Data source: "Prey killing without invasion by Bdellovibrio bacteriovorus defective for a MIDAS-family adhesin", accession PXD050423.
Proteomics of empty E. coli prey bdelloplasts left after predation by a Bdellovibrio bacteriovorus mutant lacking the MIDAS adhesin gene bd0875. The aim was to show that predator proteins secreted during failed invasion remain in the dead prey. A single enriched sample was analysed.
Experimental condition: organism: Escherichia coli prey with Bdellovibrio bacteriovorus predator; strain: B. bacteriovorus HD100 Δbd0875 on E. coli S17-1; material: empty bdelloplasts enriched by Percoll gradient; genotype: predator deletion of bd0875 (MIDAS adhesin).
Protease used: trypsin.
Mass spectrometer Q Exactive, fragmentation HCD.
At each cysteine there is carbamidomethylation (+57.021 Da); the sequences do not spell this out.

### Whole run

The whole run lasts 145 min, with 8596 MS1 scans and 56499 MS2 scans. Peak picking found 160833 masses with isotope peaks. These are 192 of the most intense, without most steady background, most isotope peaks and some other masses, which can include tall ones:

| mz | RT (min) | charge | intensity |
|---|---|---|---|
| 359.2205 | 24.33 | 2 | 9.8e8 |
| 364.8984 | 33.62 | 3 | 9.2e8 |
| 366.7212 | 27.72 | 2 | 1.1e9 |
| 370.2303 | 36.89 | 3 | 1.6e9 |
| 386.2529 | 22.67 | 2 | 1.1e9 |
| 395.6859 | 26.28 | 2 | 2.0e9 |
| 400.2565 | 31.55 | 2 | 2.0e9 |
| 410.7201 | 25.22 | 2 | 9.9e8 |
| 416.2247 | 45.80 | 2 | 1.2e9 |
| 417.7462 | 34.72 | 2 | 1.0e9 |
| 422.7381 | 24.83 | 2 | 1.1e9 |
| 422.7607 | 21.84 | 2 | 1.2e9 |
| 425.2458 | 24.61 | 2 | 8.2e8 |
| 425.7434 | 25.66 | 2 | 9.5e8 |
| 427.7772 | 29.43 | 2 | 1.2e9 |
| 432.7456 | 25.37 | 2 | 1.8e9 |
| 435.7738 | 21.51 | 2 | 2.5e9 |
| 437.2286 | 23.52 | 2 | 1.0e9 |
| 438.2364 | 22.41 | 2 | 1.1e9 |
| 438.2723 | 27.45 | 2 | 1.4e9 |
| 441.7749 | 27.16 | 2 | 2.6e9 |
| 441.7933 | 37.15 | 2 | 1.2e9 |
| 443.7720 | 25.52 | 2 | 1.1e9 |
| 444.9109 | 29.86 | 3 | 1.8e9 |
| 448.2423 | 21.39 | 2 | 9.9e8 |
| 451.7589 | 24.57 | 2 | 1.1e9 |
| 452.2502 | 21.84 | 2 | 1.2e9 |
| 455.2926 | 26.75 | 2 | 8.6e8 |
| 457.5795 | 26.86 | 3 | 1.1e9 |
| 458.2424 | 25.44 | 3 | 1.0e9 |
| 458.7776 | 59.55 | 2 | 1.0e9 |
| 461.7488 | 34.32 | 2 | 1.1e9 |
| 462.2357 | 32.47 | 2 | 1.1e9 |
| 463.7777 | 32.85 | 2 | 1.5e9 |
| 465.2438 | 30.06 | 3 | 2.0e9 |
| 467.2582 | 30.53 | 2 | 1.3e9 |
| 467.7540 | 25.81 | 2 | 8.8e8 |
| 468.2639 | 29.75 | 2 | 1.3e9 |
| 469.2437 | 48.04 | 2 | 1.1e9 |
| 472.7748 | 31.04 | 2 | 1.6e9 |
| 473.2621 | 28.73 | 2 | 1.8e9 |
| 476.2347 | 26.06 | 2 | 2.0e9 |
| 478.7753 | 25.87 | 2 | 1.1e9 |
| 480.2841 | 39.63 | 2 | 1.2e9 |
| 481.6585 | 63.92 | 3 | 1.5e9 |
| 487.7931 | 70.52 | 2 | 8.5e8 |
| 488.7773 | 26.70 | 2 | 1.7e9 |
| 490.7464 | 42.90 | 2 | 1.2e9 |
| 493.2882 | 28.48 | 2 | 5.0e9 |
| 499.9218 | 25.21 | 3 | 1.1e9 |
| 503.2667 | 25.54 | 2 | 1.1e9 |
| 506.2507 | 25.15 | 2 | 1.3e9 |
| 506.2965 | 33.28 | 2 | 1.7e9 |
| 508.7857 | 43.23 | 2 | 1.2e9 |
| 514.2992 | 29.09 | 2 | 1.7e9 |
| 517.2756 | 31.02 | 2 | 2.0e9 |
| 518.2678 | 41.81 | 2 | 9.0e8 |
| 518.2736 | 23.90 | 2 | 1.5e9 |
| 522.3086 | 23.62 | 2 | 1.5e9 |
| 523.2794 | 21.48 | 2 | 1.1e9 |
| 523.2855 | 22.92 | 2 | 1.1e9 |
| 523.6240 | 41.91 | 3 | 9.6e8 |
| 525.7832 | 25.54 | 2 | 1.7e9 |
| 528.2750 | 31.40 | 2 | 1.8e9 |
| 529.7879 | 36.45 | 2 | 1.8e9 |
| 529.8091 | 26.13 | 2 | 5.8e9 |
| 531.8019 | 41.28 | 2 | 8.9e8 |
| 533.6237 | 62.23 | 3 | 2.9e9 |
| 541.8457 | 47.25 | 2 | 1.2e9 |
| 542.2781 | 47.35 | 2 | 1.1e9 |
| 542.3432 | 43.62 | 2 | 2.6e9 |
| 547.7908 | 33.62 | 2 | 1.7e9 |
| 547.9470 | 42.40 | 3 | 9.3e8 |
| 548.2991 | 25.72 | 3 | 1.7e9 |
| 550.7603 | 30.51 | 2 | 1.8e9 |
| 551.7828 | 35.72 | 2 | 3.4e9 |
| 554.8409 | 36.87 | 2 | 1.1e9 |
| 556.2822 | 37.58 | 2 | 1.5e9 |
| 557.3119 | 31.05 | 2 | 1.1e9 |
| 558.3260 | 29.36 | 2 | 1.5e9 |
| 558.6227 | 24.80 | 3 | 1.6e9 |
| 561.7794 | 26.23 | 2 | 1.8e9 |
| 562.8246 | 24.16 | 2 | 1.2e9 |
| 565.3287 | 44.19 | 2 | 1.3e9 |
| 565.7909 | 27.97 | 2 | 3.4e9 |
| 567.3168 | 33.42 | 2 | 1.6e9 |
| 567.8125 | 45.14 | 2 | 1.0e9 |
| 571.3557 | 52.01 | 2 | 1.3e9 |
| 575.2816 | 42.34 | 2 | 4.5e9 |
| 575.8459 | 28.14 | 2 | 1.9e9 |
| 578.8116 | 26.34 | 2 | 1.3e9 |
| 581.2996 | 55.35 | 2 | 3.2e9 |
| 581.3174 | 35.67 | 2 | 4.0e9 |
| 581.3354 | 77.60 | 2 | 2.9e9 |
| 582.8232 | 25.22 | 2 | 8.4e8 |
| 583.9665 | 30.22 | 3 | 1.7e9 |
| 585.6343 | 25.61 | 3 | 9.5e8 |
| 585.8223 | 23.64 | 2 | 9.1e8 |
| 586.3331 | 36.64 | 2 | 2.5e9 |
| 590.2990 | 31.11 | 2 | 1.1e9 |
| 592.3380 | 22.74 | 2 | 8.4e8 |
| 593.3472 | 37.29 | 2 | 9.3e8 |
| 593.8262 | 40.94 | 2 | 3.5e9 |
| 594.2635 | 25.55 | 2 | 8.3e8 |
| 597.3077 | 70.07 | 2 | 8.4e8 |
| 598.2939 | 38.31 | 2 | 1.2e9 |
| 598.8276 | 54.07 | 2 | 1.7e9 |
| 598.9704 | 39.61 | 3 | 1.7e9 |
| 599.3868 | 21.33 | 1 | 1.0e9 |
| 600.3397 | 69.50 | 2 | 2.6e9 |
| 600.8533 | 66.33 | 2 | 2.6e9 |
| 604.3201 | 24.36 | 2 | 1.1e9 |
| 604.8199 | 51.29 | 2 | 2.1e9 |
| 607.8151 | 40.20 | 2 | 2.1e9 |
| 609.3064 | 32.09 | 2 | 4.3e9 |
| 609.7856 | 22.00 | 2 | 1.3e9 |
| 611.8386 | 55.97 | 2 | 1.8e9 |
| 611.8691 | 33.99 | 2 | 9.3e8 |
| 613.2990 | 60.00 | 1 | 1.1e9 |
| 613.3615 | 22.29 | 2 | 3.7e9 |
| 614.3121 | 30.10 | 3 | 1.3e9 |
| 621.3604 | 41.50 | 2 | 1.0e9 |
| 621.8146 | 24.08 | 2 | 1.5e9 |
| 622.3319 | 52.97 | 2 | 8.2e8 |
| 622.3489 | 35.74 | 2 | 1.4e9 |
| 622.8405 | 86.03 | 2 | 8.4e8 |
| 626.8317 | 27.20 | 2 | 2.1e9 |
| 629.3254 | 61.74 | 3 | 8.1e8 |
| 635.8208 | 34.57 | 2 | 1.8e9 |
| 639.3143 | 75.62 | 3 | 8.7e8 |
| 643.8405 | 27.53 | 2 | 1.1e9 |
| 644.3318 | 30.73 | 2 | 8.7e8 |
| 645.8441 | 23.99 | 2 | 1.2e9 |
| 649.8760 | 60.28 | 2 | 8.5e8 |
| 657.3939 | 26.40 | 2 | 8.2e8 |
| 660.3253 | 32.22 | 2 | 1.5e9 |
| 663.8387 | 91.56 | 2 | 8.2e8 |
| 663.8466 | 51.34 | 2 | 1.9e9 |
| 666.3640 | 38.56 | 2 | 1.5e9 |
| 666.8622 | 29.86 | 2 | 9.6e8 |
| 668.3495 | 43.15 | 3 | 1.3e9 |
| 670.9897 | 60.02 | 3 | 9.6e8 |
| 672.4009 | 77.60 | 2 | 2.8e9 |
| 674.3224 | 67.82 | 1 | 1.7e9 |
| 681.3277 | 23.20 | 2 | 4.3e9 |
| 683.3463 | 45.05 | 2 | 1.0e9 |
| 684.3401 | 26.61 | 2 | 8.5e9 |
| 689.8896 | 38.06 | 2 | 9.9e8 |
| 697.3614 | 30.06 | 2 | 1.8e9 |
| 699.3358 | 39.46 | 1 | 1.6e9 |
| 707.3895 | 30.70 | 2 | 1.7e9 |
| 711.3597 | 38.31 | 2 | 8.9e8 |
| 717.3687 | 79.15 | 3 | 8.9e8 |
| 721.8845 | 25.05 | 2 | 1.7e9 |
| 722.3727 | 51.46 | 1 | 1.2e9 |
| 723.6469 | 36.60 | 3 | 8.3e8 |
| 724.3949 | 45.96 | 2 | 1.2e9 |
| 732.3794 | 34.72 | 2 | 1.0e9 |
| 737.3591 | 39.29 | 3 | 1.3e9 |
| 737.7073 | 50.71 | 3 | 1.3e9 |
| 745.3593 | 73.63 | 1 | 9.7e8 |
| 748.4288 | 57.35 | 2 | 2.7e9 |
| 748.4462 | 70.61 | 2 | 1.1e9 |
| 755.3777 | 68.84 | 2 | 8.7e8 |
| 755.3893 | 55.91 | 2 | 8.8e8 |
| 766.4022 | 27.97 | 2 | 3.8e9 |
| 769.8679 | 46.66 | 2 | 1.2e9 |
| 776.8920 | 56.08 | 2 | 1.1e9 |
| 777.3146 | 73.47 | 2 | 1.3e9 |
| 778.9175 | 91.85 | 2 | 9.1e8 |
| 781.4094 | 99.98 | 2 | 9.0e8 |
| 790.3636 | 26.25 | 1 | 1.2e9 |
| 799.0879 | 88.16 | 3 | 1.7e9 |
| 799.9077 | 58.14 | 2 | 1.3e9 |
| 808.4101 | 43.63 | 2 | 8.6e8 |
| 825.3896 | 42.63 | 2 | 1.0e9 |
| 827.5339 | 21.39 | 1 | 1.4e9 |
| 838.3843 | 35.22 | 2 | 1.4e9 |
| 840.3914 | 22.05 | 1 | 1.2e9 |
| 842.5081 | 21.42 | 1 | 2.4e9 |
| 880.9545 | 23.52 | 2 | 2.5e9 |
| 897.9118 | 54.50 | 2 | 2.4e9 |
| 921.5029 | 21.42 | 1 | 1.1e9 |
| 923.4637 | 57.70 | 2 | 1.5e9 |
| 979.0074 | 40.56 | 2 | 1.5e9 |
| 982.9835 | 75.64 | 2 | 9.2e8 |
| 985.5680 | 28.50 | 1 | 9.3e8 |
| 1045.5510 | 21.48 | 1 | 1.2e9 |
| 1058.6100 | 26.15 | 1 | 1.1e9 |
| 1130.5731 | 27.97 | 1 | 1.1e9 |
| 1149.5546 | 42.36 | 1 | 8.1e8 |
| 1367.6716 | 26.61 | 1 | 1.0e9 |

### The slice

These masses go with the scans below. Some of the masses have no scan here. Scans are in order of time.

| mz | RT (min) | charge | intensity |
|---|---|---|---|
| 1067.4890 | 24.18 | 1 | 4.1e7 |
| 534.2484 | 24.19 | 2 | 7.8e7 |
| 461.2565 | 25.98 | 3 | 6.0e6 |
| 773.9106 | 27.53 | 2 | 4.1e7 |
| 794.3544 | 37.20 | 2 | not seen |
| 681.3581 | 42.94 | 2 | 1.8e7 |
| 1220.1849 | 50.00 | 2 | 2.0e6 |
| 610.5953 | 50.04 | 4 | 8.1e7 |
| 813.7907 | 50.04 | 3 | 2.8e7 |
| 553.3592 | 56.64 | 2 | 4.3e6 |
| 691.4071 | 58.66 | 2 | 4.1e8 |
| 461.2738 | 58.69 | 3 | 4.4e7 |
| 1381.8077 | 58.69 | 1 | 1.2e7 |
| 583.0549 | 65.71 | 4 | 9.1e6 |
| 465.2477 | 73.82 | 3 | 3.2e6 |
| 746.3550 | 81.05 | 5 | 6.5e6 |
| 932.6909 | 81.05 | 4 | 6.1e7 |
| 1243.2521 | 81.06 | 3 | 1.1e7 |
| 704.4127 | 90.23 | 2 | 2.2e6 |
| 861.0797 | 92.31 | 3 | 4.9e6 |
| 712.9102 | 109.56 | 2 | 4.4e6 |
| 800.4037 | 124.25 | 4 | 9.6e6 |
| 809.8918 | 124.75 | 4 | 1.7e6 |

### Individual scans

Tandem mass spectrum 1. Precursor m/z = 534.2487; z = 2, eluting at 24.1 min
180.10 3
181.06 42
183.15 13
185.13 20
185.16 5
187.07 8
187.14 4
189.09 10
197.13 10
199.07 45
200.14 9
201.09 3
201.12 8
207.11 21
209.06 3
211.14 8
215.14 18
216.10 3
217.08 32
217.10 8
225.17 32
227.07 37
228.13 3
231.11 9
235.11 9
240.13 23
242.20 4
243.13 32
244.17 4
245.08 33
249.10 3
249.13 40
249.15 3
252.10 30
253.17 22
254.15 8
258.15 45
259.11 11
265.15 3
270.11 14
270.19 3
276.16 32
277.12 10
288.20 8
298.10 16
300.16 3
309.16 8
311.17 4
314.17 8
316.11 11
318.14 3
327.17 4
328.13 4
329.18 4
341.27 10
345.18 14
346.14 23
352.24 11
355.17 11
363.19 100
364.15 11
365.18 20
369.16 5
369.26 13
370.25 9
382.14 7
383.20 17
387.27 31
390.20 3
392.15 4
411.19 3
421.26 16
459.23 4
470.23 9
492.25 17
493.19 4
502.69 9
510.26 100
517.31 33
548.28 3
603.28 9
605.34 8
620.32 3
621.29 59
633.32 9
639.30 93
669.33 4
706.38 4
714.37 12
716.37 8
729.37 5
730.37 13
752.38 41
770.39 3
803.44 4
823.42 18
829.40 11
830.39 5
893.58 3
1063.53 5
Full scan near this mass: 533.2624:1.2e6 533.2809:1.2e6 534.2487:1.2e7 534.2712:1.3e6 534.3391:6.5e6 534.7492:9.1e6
Candidate: EDALEFSEK
Confidence: 0.99
Fragment matches:
- y3, 363.19
- y4, 510.26
- y5, 639.30
- y5-H2O, 621.29
- y2-H2O, 258.15
- y6, 752.38
- internal EF-CO, 249.13
- b2-H2O, 227.07
- b2, 245.08
- a2, 217.08
- y2, 276.16
- internal LE, 243.13
- internal EFS-H2O, 346.14
- internal FS-CO, 207.11
- internal AL, 185.13
- internal LE-CO, 215.14
- y7, 823.42
- y4-H2O, 492.25
- b3-H2O, 298.10
- y3-H2O, 345.18
- internal EFS, 364.15
- internal EF-H2O, 259.11
- b3, 316.11
- internal EF, 277.12
- internal FS, 235.11
- internal ALE, 314.17
- internal FS-H2O, 217.10
- internal DA, 187.07
- internal EFSE, 493.19
- b4-H2O, 411.19
- internal LEF, 390.20
- internal DAL, 300.16

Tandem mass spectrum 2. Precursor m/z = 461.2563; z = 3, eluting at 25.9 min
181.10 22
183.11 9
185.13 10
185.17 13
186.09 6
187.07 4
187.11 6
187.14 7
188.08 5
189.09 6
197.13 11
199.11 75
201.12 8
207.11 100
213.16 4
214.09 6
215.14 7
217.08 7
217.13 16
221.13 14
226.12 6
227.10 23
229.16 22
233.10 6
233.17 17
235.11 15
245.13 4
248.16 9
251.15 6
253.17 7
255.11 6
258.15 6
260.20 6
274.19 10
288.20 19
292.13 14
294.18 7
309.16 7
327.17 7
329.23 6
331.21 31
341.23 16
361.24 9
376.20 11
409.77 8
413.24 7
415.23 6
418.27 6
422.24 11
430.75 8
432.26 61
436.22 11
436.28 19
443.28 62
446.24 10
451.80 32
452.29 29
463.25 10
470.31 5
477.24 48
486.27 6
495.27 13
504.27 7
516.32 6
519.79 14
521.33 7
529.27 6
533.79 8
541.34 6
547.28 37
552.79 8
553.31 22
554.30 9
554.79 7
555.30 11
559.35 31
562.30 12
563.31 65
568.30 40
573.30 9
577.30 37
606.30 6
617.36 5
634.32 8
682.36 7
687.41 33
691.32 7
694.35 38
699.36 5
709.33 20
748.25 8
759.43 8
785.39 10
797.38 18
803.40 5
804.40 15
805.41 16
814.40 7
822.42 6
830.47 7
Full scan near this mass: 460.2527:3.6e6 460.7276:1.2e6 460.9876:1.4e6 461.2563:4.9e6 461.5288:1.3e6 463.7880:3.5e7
Candidate: ALRPDEDRLSPL
Confidence: 0.90
Fragment matches:
- b8^2, 477.24
- b10-H2O^2, 568.30
- b10^2, 577.30
- b5, 553.31
- y2, 229.16
- b7, 797.38
- b3, 341.23
- b2, 185.13
- b9^2, 533.79
- b6, 682.36
- y7^2, 415.23

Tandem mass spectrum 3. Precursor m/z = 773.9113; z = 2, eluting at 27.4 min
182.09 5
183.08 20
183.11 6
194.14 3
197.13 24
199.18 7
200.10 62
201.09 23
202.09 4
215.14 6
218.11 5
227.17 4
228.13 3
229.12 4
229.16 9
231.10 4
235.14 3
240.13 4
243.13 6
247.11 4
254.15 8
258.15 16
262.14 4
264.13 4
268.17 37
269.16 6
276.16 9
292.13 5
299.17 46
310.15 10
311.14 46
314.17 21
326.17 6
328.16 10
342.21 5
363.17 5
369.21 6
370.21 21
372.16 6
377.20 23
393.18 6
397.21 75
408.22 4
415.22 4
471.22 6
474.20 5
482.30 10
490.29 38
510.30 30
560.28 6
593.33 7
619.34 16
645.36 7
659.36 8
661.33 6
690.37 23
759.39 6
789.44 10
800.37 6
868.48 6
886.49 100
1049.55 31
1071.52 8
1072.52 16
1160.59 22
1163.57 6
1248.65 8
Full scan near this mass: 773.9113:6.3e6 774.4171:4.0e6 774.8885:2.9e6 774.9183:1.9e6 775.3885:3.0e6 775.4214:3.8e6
Candidate: VAQAQYPVAEITEK
Confidence: 0.99
Fragment matches:
- y8, 886.49
- internal PVAE, 397.21
- b3, 299.17
- y4, 490.29
- internal PVA, 268.17
- y9, 1049.55
- internal PVAEI, 510.30
- y6, 690.37
- y3, 377.20
- y10-NH3, 1160.59
- b4, 370.21
- internal AEI, 314.17
- y2-H2O, 258.15
- y5, 619.34
- internal QAQ, 328.16
- y7, 789.44
- y2, 276.16
- y11, 1248.65
- b6, 661.33
- y8-H2O, 868.48
- internal AQY, 363.17
- a4, 342.21
- internal AEIT, 415.22

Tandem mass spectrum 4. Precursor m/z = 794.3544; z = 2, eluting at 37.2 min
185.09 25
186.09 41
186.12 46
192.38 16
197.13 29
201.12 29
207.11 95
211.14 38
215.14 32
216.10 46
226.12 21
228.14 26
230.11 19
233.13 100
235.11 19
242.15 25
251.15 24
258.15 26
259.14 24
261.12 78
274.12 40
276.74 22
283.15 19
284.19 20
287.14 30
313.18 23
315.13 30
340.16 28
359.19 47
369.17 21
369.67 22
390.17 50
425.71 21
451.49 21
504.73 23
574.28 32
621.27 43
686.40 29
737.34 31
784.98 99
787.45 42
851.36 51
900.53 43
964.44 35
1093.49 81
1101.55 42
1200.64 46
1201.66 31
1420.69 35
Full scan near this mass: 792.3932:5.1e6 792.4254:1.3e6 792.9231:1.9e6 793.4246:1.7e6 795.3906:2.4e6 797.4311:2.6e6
Candidate: SFPYELTEGECQK
Confidence: 0.90
Fragment matches:
- a2, 207.11
- y9, 1093.49
- y7, 851.36
- internal PYE, 390.17
- y5, 621.27
- y8, 964.44
- y2-NH3, 258.15
- b2, 235.11

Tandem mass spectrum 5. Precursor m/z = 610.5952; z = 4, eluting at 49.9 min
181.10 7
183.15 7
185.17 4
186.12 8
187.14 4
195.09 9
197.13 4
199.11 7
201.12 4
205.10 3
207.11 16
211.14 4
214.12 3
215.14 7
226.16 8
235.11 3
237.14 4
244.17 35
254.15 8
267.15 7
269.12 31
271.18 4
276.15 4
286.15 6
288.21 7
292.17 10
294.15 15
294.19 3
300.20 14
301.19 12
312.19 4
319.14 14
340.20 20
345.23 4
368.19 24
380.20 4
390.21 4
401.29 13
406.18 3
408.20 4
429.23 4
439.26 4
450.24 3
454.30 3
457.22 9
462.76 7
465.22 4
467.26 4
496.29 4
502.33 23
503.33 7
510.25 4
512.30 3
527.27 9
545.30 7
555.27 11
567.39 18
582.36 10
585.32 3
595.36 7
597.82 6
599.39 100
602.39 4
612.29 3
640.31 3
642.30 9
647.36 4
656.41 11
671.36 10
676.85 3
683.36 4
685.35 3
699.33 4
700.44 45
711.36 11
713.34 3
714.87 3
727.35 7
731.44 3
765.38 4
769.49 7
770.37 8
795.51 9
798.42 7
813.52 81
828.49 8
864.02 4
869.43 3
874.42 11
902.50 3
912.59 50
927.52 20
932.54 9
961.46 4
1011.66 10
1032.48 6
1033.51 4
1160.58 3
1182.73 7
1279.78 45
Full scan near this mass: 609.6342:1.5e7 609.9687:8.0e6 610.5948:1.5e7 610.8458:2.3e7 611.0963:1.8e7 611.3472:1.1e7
Candidate: ASFGNVHGVYKPGNVVLTPTILR
Confidence: 0.99
Fragment matches:
- y5, 599.39
- y7, 813.52
- y8, 912.59
- y12, 1279.78
- y6, 700.44
- internal PGN, 269.12
- internal PGNV, 368.19
- y4, 502.33
- internal SF-CO, 207.11
- internal VHG, 294.15
- y5^2, 300.20
- internal FGN, 319.14
- y3, 401.29
- y9, 1011.66
- y5-NH3, 582.36
- internal YK, 292.17
- y17^2, 932.54
- internal HGVY, 457.22
- y7-H2O, 795.51
- internal HG, 195.09
- internal NV-CO, 186.12
- internal KP, 226.16
- internal TP, 199.11
- internal LT, 215.14
- internal TP-H2O, 181.10
- y11, 1182.73
- y2, 288.21
- internal LT-CO, 187.14
- y2-NH3, 271.18
- internal GNVH, 408.20
- internal PGNVV, 467.26
- internal LT-H2O, 197.13
- y16^2, 864.02
- internal VH, 237.14
- internal LTP, 312.19
- b9, 869.43
- b7, 713.34
- internal SF, 235.11
- b11, 1160.58
- internal FG, 205.10
- internal NV, 214.12

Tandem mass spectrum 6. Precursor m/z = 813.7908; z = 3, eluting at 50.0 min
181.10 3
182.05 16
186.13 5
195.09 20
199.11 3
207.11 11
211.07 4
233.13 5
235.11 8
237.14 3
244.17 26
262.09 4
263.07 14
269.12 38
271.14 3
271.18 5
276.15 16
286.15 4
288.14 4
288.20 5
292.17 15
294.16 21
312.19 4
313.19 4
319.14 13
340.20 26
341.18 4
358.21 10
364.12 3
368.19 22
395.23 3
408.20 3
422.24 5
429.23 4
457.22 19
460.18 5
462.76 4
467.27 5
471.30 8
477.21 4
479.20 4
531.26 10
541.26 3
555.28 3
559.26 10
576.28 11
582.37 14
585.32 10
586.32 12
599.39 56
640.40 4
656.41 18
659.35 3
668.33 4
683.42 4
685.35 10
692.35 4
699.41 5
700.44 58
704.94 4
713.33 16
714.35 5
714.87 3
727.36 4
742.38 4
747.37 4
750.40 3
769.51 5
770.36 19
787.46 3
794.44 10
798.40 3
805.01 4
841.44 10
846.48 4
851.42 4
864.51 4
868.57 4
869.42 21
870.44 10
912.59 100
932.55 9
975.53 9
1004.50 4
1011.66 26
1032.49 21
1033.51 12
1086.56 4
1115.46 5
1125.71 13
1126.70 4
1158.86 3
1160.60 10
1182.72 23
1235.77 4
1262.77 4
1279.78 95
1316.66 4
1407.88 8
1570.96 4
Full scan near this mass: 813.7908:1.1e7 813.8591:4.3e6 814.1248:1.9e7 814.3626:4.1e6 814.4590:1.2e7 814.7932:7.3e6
The same neutral mass as scan 5, at another charge and at about the same time. Recurring here: scan 5's y2, y5, y6, y8, y9, y11, y12 and y17^2.
Candidate: ASFGNVHGVYKPGNVVLTPTILR
Confidence: 0.99
Fragment matches:
- y8, 912.59
- y12, 1279.78
- y6, 700.44
- y5, 599.39
- internal PGN, 269.12
- y9, 1011.66
- y11, 1182.72
- internal PGNV, 368.19
- b10, 1032.49
- internal VHG, 294.16
- b9, 869.42
- internal HG, 195.09
- internal HGVY, 457.22
- b8, 770.36
- b7, 713.33
- internal YK, 292.17
- y5-NH3, 582.37
- internal FGN, 319.14
- y10, 1125.71
- internal SF-CO, 207.11
- b6, 576.28
- b11, 1160.60
- a9, 841.44
- b6-NH3, 559.26
- y17^2, 932.55
- y13, 1407.88
- internal SF, 235.11
- y2, 288.20
- internal PGNVV, 467.27
- y2-NH3, 271.18
- b5-NH3, 460.18
- b3-H2O, 288.14
- internal LTP, 312.19
- b5, 477.21
- y14, 1570.96
- y6-NH3, 683.42
- internal NVV, 313.19
- a10, 1004.50
- b9-H2O, 851.42
- y12^2, 640.40
- internal TP, 199.11
- internal VH, 237.14
- internal TP-H2O, 181.10
- internal GNVH, 408.20
- internal GNV, 271.14
- b14^2, 714.87

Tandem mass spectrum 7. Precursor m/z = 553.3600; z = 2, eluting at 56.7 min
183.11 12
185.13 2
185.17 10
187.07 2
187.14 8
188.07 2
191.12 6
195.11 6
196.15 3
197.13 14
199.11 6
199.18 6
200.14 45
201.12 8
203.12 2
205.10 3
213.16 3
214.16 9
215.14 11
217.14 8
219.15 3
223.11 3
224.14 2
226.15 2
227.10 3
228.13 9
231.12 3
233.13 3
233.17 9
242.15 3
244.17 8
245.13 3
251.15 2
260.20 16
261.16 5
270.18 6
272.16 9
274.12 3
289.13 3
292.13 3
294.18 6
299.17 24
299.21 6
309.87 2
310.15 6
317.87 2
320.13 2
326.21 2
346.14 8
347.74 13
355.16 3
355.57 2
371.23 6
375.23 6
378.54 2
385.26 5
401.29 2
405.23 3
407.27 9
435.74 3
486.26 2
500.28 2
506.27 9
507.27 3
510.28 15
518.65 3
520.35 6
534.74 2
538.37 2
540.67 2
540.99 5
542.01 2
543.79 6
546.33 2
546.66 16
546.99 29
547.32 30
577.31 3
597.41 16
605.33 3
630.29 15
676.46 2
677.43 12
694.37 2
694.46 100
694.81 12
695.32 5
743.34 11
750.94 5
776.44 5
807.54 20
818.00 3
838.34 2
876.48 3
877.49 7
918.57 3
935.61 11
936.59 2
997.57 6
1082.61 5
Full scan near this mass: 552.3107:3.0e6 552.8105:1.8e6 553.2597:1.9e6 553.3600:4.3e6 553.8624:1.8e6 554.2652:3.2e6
Candidate: AVQLPPVILR
Confidence: 0.99
Fragment matches:
- y6, 694.46
- b3, 299.17
- y7, 807.54
- y5, 597.41
- y6^2, 347.74
- y6-NH3, 677.43
- y8, 935.61
- internal LPPV, 407.27
- internal PPVIL, 520.35
- y5^2, 299.21
- internal PPV, 294.18
- y8-NH3, 918.57
- y3, 401.29

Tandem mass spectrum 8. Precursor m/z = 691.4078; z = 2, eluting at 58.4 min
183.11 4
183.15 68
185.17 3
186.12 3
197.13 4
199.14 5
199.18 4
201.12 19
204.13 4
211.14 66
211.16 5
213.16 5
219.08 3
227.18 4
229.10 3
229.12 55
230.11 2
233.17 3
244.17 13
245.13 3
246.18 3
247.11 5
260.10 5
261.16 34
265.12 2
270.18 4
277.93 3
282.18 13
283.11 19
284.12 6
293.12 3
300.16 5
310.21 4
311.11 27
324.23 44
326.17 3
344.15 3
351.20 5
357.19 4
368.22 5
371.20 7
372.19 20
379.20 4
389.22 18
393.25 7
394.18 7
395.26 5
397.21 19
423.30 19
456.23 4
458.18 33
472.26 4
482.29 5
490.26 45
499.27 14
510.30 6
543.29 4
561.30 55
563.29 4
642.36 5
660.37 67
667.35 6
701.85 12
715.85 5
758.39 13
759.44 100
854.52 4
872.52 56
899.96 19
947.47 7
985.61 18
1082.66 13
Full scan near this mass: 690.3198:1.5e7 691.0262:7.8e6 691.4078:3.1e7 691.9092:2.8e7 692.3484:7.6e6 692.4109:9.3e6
Candidate: LDAPLIVVATQGGK
Confidence: 0.99
Fragment matches:
- y8, 759.44
- internal PL-CO, 183.15
- y7, 660.37
- internal PL, 211.14
- y9, 872.52
- b2, 229.12
- y6, 561.30
- y5, 490.26
- internal PLI, 324.23
- y3, 261.16
- y4-NH3, 372.19
- b4, 397.21
- internal PLIV, 423.30
- a2, 201.12
- y4, 389.22
- y10, 985.61
- y11, 1082.66
- internal APL, 282.18
- y4-H2O, 371.20
- b5, 510.30
- internal VV, 199.14
- internal IV, 213.16
- y7-H2O, 642.36
- b3, 300.16
- b4-H2O, 379.20
- y6-H2O, 543.29
- internal LI-CO, 199.18
- y2, 204.13
- y9-H2O, 854.52
- internal LI, 227.18
- internal VVA, 270.18
- y5-H2O, 472.26
- internal IV-CO, 185.17
- y2-H2O, 186.12
- internal TQ, 230.11

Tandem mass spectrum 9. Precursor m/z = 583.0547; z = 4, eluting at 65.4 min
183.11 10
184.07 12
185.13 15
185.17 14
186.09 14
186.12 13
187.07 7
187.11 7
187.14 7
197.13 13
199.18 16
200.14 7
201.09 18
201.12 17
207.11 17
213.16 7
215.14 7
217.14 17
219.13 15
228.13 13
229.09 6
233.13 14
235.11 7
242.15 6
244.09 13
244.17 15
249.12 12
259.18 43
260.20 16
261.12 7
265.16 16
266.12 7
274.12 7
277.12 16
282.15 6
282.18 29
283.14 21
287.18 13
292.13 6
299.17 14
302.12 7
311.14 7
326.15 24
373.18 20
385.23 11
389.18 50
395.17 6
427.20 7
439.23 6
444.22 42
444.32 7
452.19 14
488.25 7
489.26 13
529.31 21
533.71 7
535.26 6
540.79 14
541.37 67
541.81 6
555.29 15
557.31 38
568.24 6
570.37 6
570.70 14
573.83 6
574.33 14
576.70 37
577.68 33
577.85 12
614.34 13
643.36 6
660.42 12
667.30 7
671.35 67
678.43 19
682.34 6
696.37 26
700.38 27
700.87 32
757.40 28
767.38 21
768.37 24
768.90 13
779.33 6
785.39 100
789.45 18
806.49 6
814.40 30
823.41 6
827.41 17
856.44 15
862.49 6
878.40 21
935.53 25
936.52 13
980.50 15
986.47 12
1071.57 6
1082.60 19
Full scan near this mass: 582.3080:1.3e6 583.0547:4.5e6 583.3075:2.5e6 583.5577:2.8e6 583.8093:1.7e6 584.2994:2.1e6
Candidate: TRDAINNVEAYFEQHPALLK
Confidence: 0.99
Fragment matches:
- b7, 785.39
- y5, 541.37
- b6, 671.35
- b4, 444.22
- b5, 557.31
- internal PAL, 282.18
- y8, 935.53
- b7-NH3, 768.37
- b7-H2O, 767.38
- a5, 529.31
- b3, 373.18
- y6, 678.43
- y9, 1082.60
- y2, 260.20
- internal AIN, 299.17
- y10-H2O^2, 614.34
- y3^2, 187.14
- b4-NH3, 427.20
- y4, 444.32
- y9^2, 541.81
- internal YFEQ, 568.24
- internal EQH, 395.17
- y7, 806.49
- a6, 643.36

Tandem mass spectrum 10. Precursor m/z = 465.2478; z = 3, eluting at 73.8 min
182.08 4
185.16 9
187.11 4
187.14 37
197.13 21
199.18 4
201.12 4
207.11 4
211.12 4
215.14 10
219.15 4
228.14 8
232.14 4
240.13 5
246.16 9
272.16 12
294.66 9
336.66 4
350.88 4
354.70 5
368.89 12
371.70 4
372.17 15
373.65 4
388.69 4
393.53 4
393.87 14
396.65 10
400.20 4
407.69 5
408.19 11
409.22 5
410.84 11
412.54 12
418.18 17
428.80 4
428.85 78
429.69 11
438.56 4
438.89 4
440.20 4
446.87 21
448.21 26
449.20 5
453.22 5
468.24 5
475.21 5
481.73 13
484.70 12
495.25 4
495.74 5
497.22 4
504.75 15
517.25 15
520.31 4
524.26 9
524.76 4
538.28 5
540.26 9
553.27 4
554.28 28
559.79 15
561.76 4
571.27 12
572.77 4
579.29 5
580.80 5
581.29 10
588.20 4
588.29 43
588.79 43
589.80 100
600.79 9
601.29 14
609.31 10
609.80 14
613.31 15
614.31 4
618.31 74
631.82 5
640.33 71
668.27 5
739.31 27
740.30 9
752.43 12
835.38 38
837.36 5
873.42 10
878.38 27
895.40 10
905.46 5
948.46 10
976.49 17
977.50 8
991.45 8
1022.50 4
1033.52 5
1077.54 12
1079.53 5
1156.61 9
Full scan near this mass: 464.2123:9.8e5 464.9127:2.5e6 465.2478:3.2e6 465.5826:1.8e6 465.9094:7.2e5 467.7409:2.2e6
Candidate: not identified

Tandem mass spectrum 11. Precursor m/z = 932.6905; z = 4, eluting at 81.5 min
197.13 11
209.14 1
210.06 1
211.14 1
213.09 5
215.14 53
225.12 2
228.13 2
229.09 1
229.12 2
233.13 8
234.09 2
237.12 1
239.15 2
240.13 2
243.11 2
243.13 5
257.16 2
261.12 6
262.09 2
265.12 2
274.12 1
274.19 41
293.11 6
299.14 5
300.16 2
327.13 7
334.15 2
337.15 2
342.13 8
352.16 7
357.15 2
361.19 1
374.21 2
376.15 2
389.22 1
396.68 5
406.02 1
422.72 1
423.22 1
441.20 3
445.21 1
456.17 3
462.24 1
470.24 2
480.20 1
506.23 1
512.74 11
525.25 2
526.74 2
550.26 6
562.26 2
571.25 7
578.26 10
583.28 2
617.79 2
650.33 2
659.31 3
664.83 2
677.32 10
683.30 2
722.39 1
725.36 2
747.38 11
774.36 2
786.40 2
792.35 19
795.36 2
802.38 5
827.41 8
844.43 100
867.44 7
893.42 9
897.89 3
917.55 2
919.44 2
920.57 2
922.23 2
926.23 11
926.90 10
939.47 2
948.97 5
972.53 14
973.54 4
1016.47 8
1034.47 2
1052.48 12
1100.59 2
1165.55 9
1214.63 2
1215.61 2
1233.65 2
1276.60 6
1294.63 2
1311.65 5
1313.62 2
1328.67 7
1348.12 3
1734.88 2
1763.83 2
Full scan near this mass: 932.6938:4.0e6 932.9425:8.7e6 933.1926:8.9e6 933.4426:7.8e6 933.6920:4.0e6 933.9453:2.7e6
Candidate: EIPDEVHVDPYLCTYYYEINNQKPPFNDVR
Confidence: 0.99
Fragment matches:
- y7, 844.43
- a2, 215.14
- y2, 274.19
- y8, 972.53
- y6, 747.38
- internal PDEVH, 578.26
- internal PDEVHV, 677.32
- b9-H2O, 1016.47
- internal PDE, 342.13
- y7-NH3, 827.41
- internal PY-CO, 233.13
- y14^2, 867.44
- y11, 1328.67
- internal HVD, 352.16
- internal YY, 327.13
- internal PPFND, 571.25
- internal PY, 261.12
- b11-H2O, 1276.60
- internal YE, 293.11
- b2, 243.13
- internal YY-CO, 299.14
- internal PD, 213.09
- y15^2, 948.97
- b7-H2O, 802.38
- y11-NH3, 1311.65
- internal YYE, 456.17
- internal PDEV, 441.20
- b2-H2O, 225.12
- internal CT-CO, 234.09
- internal NQ, 243.11
- y9, 1100.59
- y11^2, 664.83
- internal EV, 229.12
- y5, 650.33
- internal TY, 265.12
- y10, 1214.63
- internal CT, 262.09
- y18^3, 774.36
- b9, 1034.47
- internal IN, 228.13
- internal DPY, 376.15
- internal NNQ, 357.15
- internal PYL, 374.21
- y2-NH3, 257.16
- y3, 389.22
- y7^2, 422.72
- internal NN, 229.09
- internal TY-CO, 237.12
- internal LC, 274.12
- internal IP, 211.14

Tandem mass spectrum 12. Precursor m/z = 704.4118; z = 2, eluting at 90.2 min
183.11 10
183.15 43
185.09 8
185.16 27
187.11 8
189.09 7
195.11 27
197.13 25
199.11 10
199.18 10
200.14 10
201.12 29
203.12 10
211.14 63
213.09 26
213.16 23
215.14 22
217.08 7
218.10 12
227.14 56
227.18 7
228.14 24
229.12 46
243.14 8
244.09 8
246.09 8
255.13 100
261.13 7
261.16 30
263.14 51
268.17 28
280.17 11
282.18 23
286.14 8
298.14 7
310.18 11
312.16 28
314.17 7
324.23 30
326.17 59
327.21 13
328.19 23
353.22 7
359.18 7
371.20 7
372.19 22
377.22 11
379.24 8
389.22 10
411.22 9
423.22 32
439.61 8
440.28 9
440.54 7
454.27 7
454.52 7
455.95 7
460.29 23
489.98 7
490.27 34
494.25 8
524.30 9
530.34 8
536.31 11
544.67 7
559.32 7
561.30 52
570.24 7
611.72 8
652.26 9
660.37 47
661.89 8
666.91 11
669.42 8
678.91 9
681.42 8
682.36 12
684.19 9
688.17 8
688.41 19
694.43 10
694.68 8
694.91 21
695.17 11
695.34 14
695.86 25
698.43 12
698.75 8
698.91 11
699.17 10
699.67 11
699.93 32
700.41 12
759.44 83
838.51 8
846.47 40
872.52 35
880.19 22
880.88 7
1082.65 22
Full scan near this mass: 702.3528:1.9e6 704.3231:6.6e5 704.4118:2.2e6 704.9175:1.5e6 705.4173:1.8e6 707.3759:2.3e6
Relative to scan 8, this peptide measures about 26.01 Da heavier. Recurring here: that scan's y3, y4, y5, y6, y7, y8, y9 and y11. Shifted by that mass: that scan's b2 to 255.13, b3 to 326.17, b4 to 423.22, b5 to 536.31.
Candidate: (+26)-LDAPLIVVATQGGK
Confidence: 0.85
Fragment matches:
- b2, 255.13
- y8, 759.44
- b3, 326.17
- a2, 227.14
- y6, 561.30
- y7, 660.37
- y9, 872.52
- y5, 490.27
- b4, 423.22
- y3, 261.16
- internal PLI, 324.23
- internal APL, 282.18
- y11, 1082.65
- y4-NH3, 372.19
- b5, 536.31
- y4, 389.22
- y2-NH3, 187.11
- y4-H2O, 371.20

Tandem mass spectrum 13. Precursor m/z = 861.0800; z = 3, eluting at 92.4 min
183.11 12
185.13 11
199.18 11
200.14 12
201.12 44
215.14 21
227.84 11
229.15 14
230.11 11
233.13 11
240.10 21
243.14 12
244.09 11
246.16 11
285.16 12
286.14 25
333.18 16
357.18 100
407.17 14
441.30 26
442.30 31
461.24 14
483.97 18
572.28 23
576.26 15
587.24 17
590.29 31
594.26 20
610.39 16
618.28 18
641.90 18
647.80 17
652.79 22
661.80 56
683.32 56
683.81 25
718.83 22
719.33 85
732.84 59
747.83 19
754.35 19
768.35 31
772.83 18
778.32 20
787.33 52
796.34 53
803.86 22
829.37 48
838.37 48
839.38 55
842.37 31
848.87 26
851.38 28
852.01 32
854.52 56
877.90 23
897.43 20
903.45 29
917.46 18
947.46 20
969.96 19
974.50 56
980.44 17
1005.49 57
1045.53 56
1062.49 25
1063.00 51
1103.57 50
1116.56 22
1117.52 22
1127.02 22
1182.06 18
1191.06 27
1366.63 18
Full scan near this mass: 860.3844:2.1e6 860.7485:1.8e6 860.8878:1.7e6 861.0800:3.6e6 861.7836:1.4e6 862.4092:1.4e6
Candidate: VTQQNASLVQESAAAAAALEEQASR with a potassium ion in place of a proton (+37.956 Da) (unlocalised)
Confidence: 0.40
Fragment matches:
- y6, 719.33
- y10, 1045.53
- y9, 974.50
- y21^2, 1063.00
- b2, 201.12
- y5, 590.29
- y8, 903.45
- y23^2, 1191.06
- y5-H2O, 572.28
- y11, 1116.56
- y22^2, 1127.02
- y15-H2O^2, 747.83
- y23-H2O^2, 1182.06
- y4, 461.24
- internal AAAA, 285.16
- b2-H2O, 183.11
- internal SAA, 230.11

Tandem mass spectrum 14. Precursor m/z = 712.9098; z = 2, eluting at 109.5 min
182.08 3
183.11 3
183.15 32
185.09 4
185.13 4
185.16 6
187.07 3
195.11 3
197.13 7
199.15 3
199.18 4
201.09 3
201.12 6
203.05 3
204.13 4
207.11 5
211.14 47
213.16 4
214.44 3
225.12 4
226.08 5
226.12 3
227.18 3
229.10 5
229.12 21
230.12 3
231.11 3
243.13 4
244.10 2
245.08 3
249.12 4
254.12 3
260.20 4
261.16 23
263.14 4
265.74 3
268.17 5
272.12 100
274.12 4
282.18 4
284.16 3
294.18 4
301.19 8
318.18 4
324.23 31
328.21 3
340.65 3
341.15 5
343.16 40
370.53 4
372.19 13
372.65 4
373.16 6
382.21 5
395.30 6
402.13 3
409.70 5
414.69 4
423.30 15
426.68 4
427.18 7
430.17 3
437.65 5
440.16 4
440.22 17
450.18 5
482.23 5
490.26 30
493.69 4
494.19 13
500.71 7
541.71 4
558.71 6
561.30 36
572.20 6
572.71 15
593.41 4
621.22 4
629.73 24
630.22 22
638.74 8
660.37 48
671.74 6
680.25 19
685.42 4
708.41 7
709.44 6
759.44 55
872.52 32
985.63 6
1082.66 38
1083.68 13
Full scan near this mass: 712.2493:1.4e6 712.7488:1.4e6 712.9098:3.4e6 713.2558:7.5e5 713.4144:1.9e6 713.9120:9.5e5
Compared with scan 8, the neutral mass is about 43.00 Da heavier. Shared peaks include that scan's y2, y3, y5, y6, y7, y8, y9 and y11. Moved by the same mass: scan 8's b2 to 272.12, b3 to 343.16, b4 to 440.22.
Candidate: (carb)-LDAPLIVVATQGGK
Confidence: 0.90
Fragment matches:
- b2, 272.12
- y8, 759.44
- y7, 660.37
- internal PL, 211.14
- b3, 343.16
- y11, 1082.66
- y6, 561.30
- y9, 872.52
- internal PL-CO, 183.15
- internal PLI, 324.23
- y5, 490.26
- y3, 261.16
- b4, 440.22
- internal PLIV, 423.30
- y4-NH3, 372.19
- internal IV-CO, 185.16
- y2, 204.13
- internal LI-CO, 199.18
- internal PLIVVA, 593.41
- internal IV, 213.16
- internal APL, 282.18
- internal LI, 227.18
- internal DA, 187.07
- b2-H2O, 254.12
- internal VV, 199.15

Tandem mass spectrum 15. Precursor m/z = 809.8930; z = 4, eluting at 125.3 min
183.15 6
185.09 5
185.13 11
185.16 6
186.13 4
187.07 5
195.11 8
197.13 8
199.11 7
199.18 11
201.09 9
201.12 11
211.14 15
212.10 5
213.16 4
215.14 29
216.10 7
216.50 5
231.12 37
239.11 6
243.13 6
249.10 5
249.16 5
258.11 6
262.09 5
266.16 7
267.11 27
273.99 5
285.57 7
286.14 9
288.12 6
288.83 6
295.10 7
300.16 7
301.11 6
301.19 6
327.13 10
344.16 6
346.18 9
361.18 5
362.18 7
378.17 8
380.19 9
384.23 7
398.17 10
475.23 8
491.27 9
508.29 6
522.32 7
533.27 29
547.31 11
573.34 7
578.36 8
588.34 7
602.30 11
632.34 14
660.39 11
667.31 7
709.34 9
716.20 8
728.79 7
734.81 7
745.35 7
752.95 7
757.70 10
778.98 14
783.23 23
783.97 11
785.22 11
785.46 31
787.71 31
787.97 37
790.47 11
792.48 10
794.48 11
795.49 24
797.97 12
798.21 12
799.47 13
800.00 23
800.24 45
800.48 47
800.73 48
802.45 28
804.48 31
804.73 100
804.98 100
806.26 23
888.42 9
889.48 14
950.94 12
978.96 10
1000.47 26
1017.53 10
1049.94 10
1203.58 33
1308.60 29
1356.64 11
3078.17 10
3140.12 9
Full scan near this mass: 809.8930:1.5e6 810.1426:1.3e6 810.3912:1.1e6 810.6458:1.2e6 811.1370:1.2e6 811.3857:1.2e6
Candidate: KHEIISEAEAEVAEIQEQFQSGLVTAGER with a potassium ion in place of a proton (+37.956 Da) (unlocalised)
Confidence: 0.40
Fragment matches:
- y24^2, 1308.60
- y5, 533.27
- y8, 802.45
- y18^2, 1000.47
- y9, 889.48
- y6, 632.34
- y17^2, 950.94
- y25-NH3^2, 1356.64
- y10, 1017.53
- b3-NH3, 378.17
- b2, 266.16
- b4, 508.29
- y3-NH3, 344.16
- y3, 361.18

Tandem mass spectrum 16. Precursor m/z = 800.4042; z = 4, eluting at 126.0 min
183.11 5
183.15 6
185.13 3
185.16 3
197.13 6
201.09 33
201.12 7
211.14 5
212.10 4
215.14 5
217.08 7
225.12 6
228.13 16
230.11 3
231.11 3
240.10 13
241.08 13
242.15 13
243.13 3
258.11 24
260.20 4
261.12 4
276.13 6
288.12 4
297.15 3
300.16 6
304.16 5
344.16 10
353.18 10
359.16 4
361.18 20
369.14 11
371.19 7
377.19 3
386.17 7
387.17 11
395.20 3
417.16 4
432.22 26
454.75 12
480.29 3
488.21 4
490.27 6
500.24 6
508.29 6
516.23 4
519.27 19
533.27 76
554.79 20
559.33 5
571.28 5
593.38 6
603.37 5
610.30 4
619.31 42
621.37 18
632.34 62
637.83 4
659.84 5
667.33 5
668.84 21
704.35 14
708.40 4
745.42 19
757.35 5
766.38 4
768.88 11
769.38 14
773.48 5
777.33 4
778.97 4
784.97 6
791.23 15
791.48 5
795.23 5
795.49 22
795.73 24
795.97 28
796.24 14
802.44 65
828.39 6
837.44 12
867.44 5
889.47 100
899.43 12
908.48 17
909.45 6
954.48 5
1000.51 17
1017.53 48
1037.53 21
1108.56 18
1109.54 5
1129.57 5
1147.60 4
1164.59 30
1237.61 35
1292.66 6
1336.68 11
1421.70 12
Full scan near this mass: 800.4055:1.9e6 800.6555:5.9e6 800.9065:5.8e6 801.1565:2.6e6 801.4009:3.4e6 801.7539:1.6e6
Candidate: KHEIISEAEAEVAEIQEQFQSGLVTAGER
Confidence: 0.99
Fragment matches:
- y9, 889.47
- y5, 533.27
- y8, 802.44
- y6, 632.34
- y10, 1017.53
- b11^2, 619.31
- b11, 1237.61
- internal EA, 201.09
- y11, 1164.59
- y4, 432.22
- internal QE, 258.11
- b12^2, 668.84
- b9, 1037.53
- y3, 361.18
- b10^2, 554.79
- y7, 745.42
- b9^2, 519.27
- b5, 621.37
- b10, 1108.56
- b8, 908.48
- y10-NH3, 1000.51
- b13^2, 704.35
- b14^2 iso1, 769.38
- internal IQ, 242.15
- internal QE-H2O, 240.10
- b8^2, 454.75
- b7, 837.44
- y13, 1421.70
- b12, 1336.68
- b14^2, 768.88
- y3-NH3, 344.16
- internal EIQ-H2O, 353.18
- internal SE, 217.08
- internal EIQ, 371.19
- internal QEQ, 386.17
- internal IS, 201.12
- a5, 593.38
- b4-H2O, 490.27
- internal AEV, 300.16
- y12, 1292.66
- internal QF, 276.13
- internal EI-H2O, 225.12
- b4, 508.29
- b5-H2O, 603.37
- internal EI-CO, 215.14
- internal IS-H2O, 183.11
- y2, 304.16
- b12-H2O^2, 659.84
- y14-H2O^2, 766.38
- internal SEA, 288.12
- b11-H2O^2, 610.30
- internal SEAE, 417.16
- b6, 708.40
- y12-H2O^2, 637.83
- internal TAG-H2O, 212.10
- a4, 480.29
- b3-H2O, 377.19
- b3, 395.20
- internal TAG, 230.11
- internal EI, 243.13

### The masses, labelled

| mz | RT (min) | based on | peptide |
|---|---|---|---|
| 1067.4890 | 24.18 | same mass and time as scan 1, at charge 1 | EDALEFSEK |
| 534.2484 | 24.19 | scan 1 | EDALEFSEK |
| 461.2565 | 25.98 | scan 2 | ALRPDEDRLSPL |
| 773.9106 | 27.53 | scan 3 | VAQAQYPVAEITEK |
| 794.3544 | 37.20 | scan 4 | SFPYELTEGECQK |
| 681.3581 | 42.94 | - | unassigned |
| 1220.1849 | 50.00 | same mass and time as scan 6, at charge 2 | ASFGNVHGVYKPGNVVLTPTILR |
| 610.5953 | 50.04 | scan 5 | ASFGNVHGVYKPGNVVLTPTILR |
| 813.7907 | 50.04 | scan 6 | ASFGNVHGVYKPGNVVLTPTILR |
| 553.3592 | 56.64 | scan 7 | AVQLPPVILR |
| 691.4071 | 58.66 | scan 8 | LDAPLIVVATQGGK |
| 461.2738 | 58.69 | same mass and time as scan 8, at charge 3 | LDAPLIVVATQGGK |
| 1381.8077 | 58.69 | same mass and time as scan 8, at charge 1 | LDAPLIVVATQGGK |
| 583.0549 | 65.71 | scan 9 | TRDAINNVEAYFEQHPALLK |
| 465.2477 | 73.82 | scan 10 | unassigned |
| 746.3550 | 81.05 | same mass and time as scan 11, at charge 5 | EIPDEVHVDPYLCTYYYEINNQKPPFNDVR |
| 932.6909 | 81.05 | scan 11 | EIPDEVHVDPYLCTYYYEINNQKPPFNDVR |
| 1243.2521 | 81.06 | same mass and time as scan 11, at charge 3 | EIPDEVHVDPYLCTYYYEINNQKPPFNDVR |
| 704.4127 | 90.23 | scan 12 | (+26)-LDAPLIVVATQGGK |
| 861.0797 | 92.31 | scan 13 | VTQQNASLVQESAAAAAALEEQASR with a potassium ion in place of a proton (+37.956 Da); the site is not settled (only a guess) |
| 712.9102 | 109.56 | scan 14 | (carb)-LDAPLIVVATQGGK |
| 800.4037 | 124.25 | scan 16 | KHEIISEAEAEVAEIQEQFQSGLVTAGER |
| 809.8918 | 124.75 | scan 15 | KHEIISEAEAEVAEIQEQFQSGLVTAGER with a potassium ion in place of a proton (+37.956 Da) (unlocalised) (only a guess) |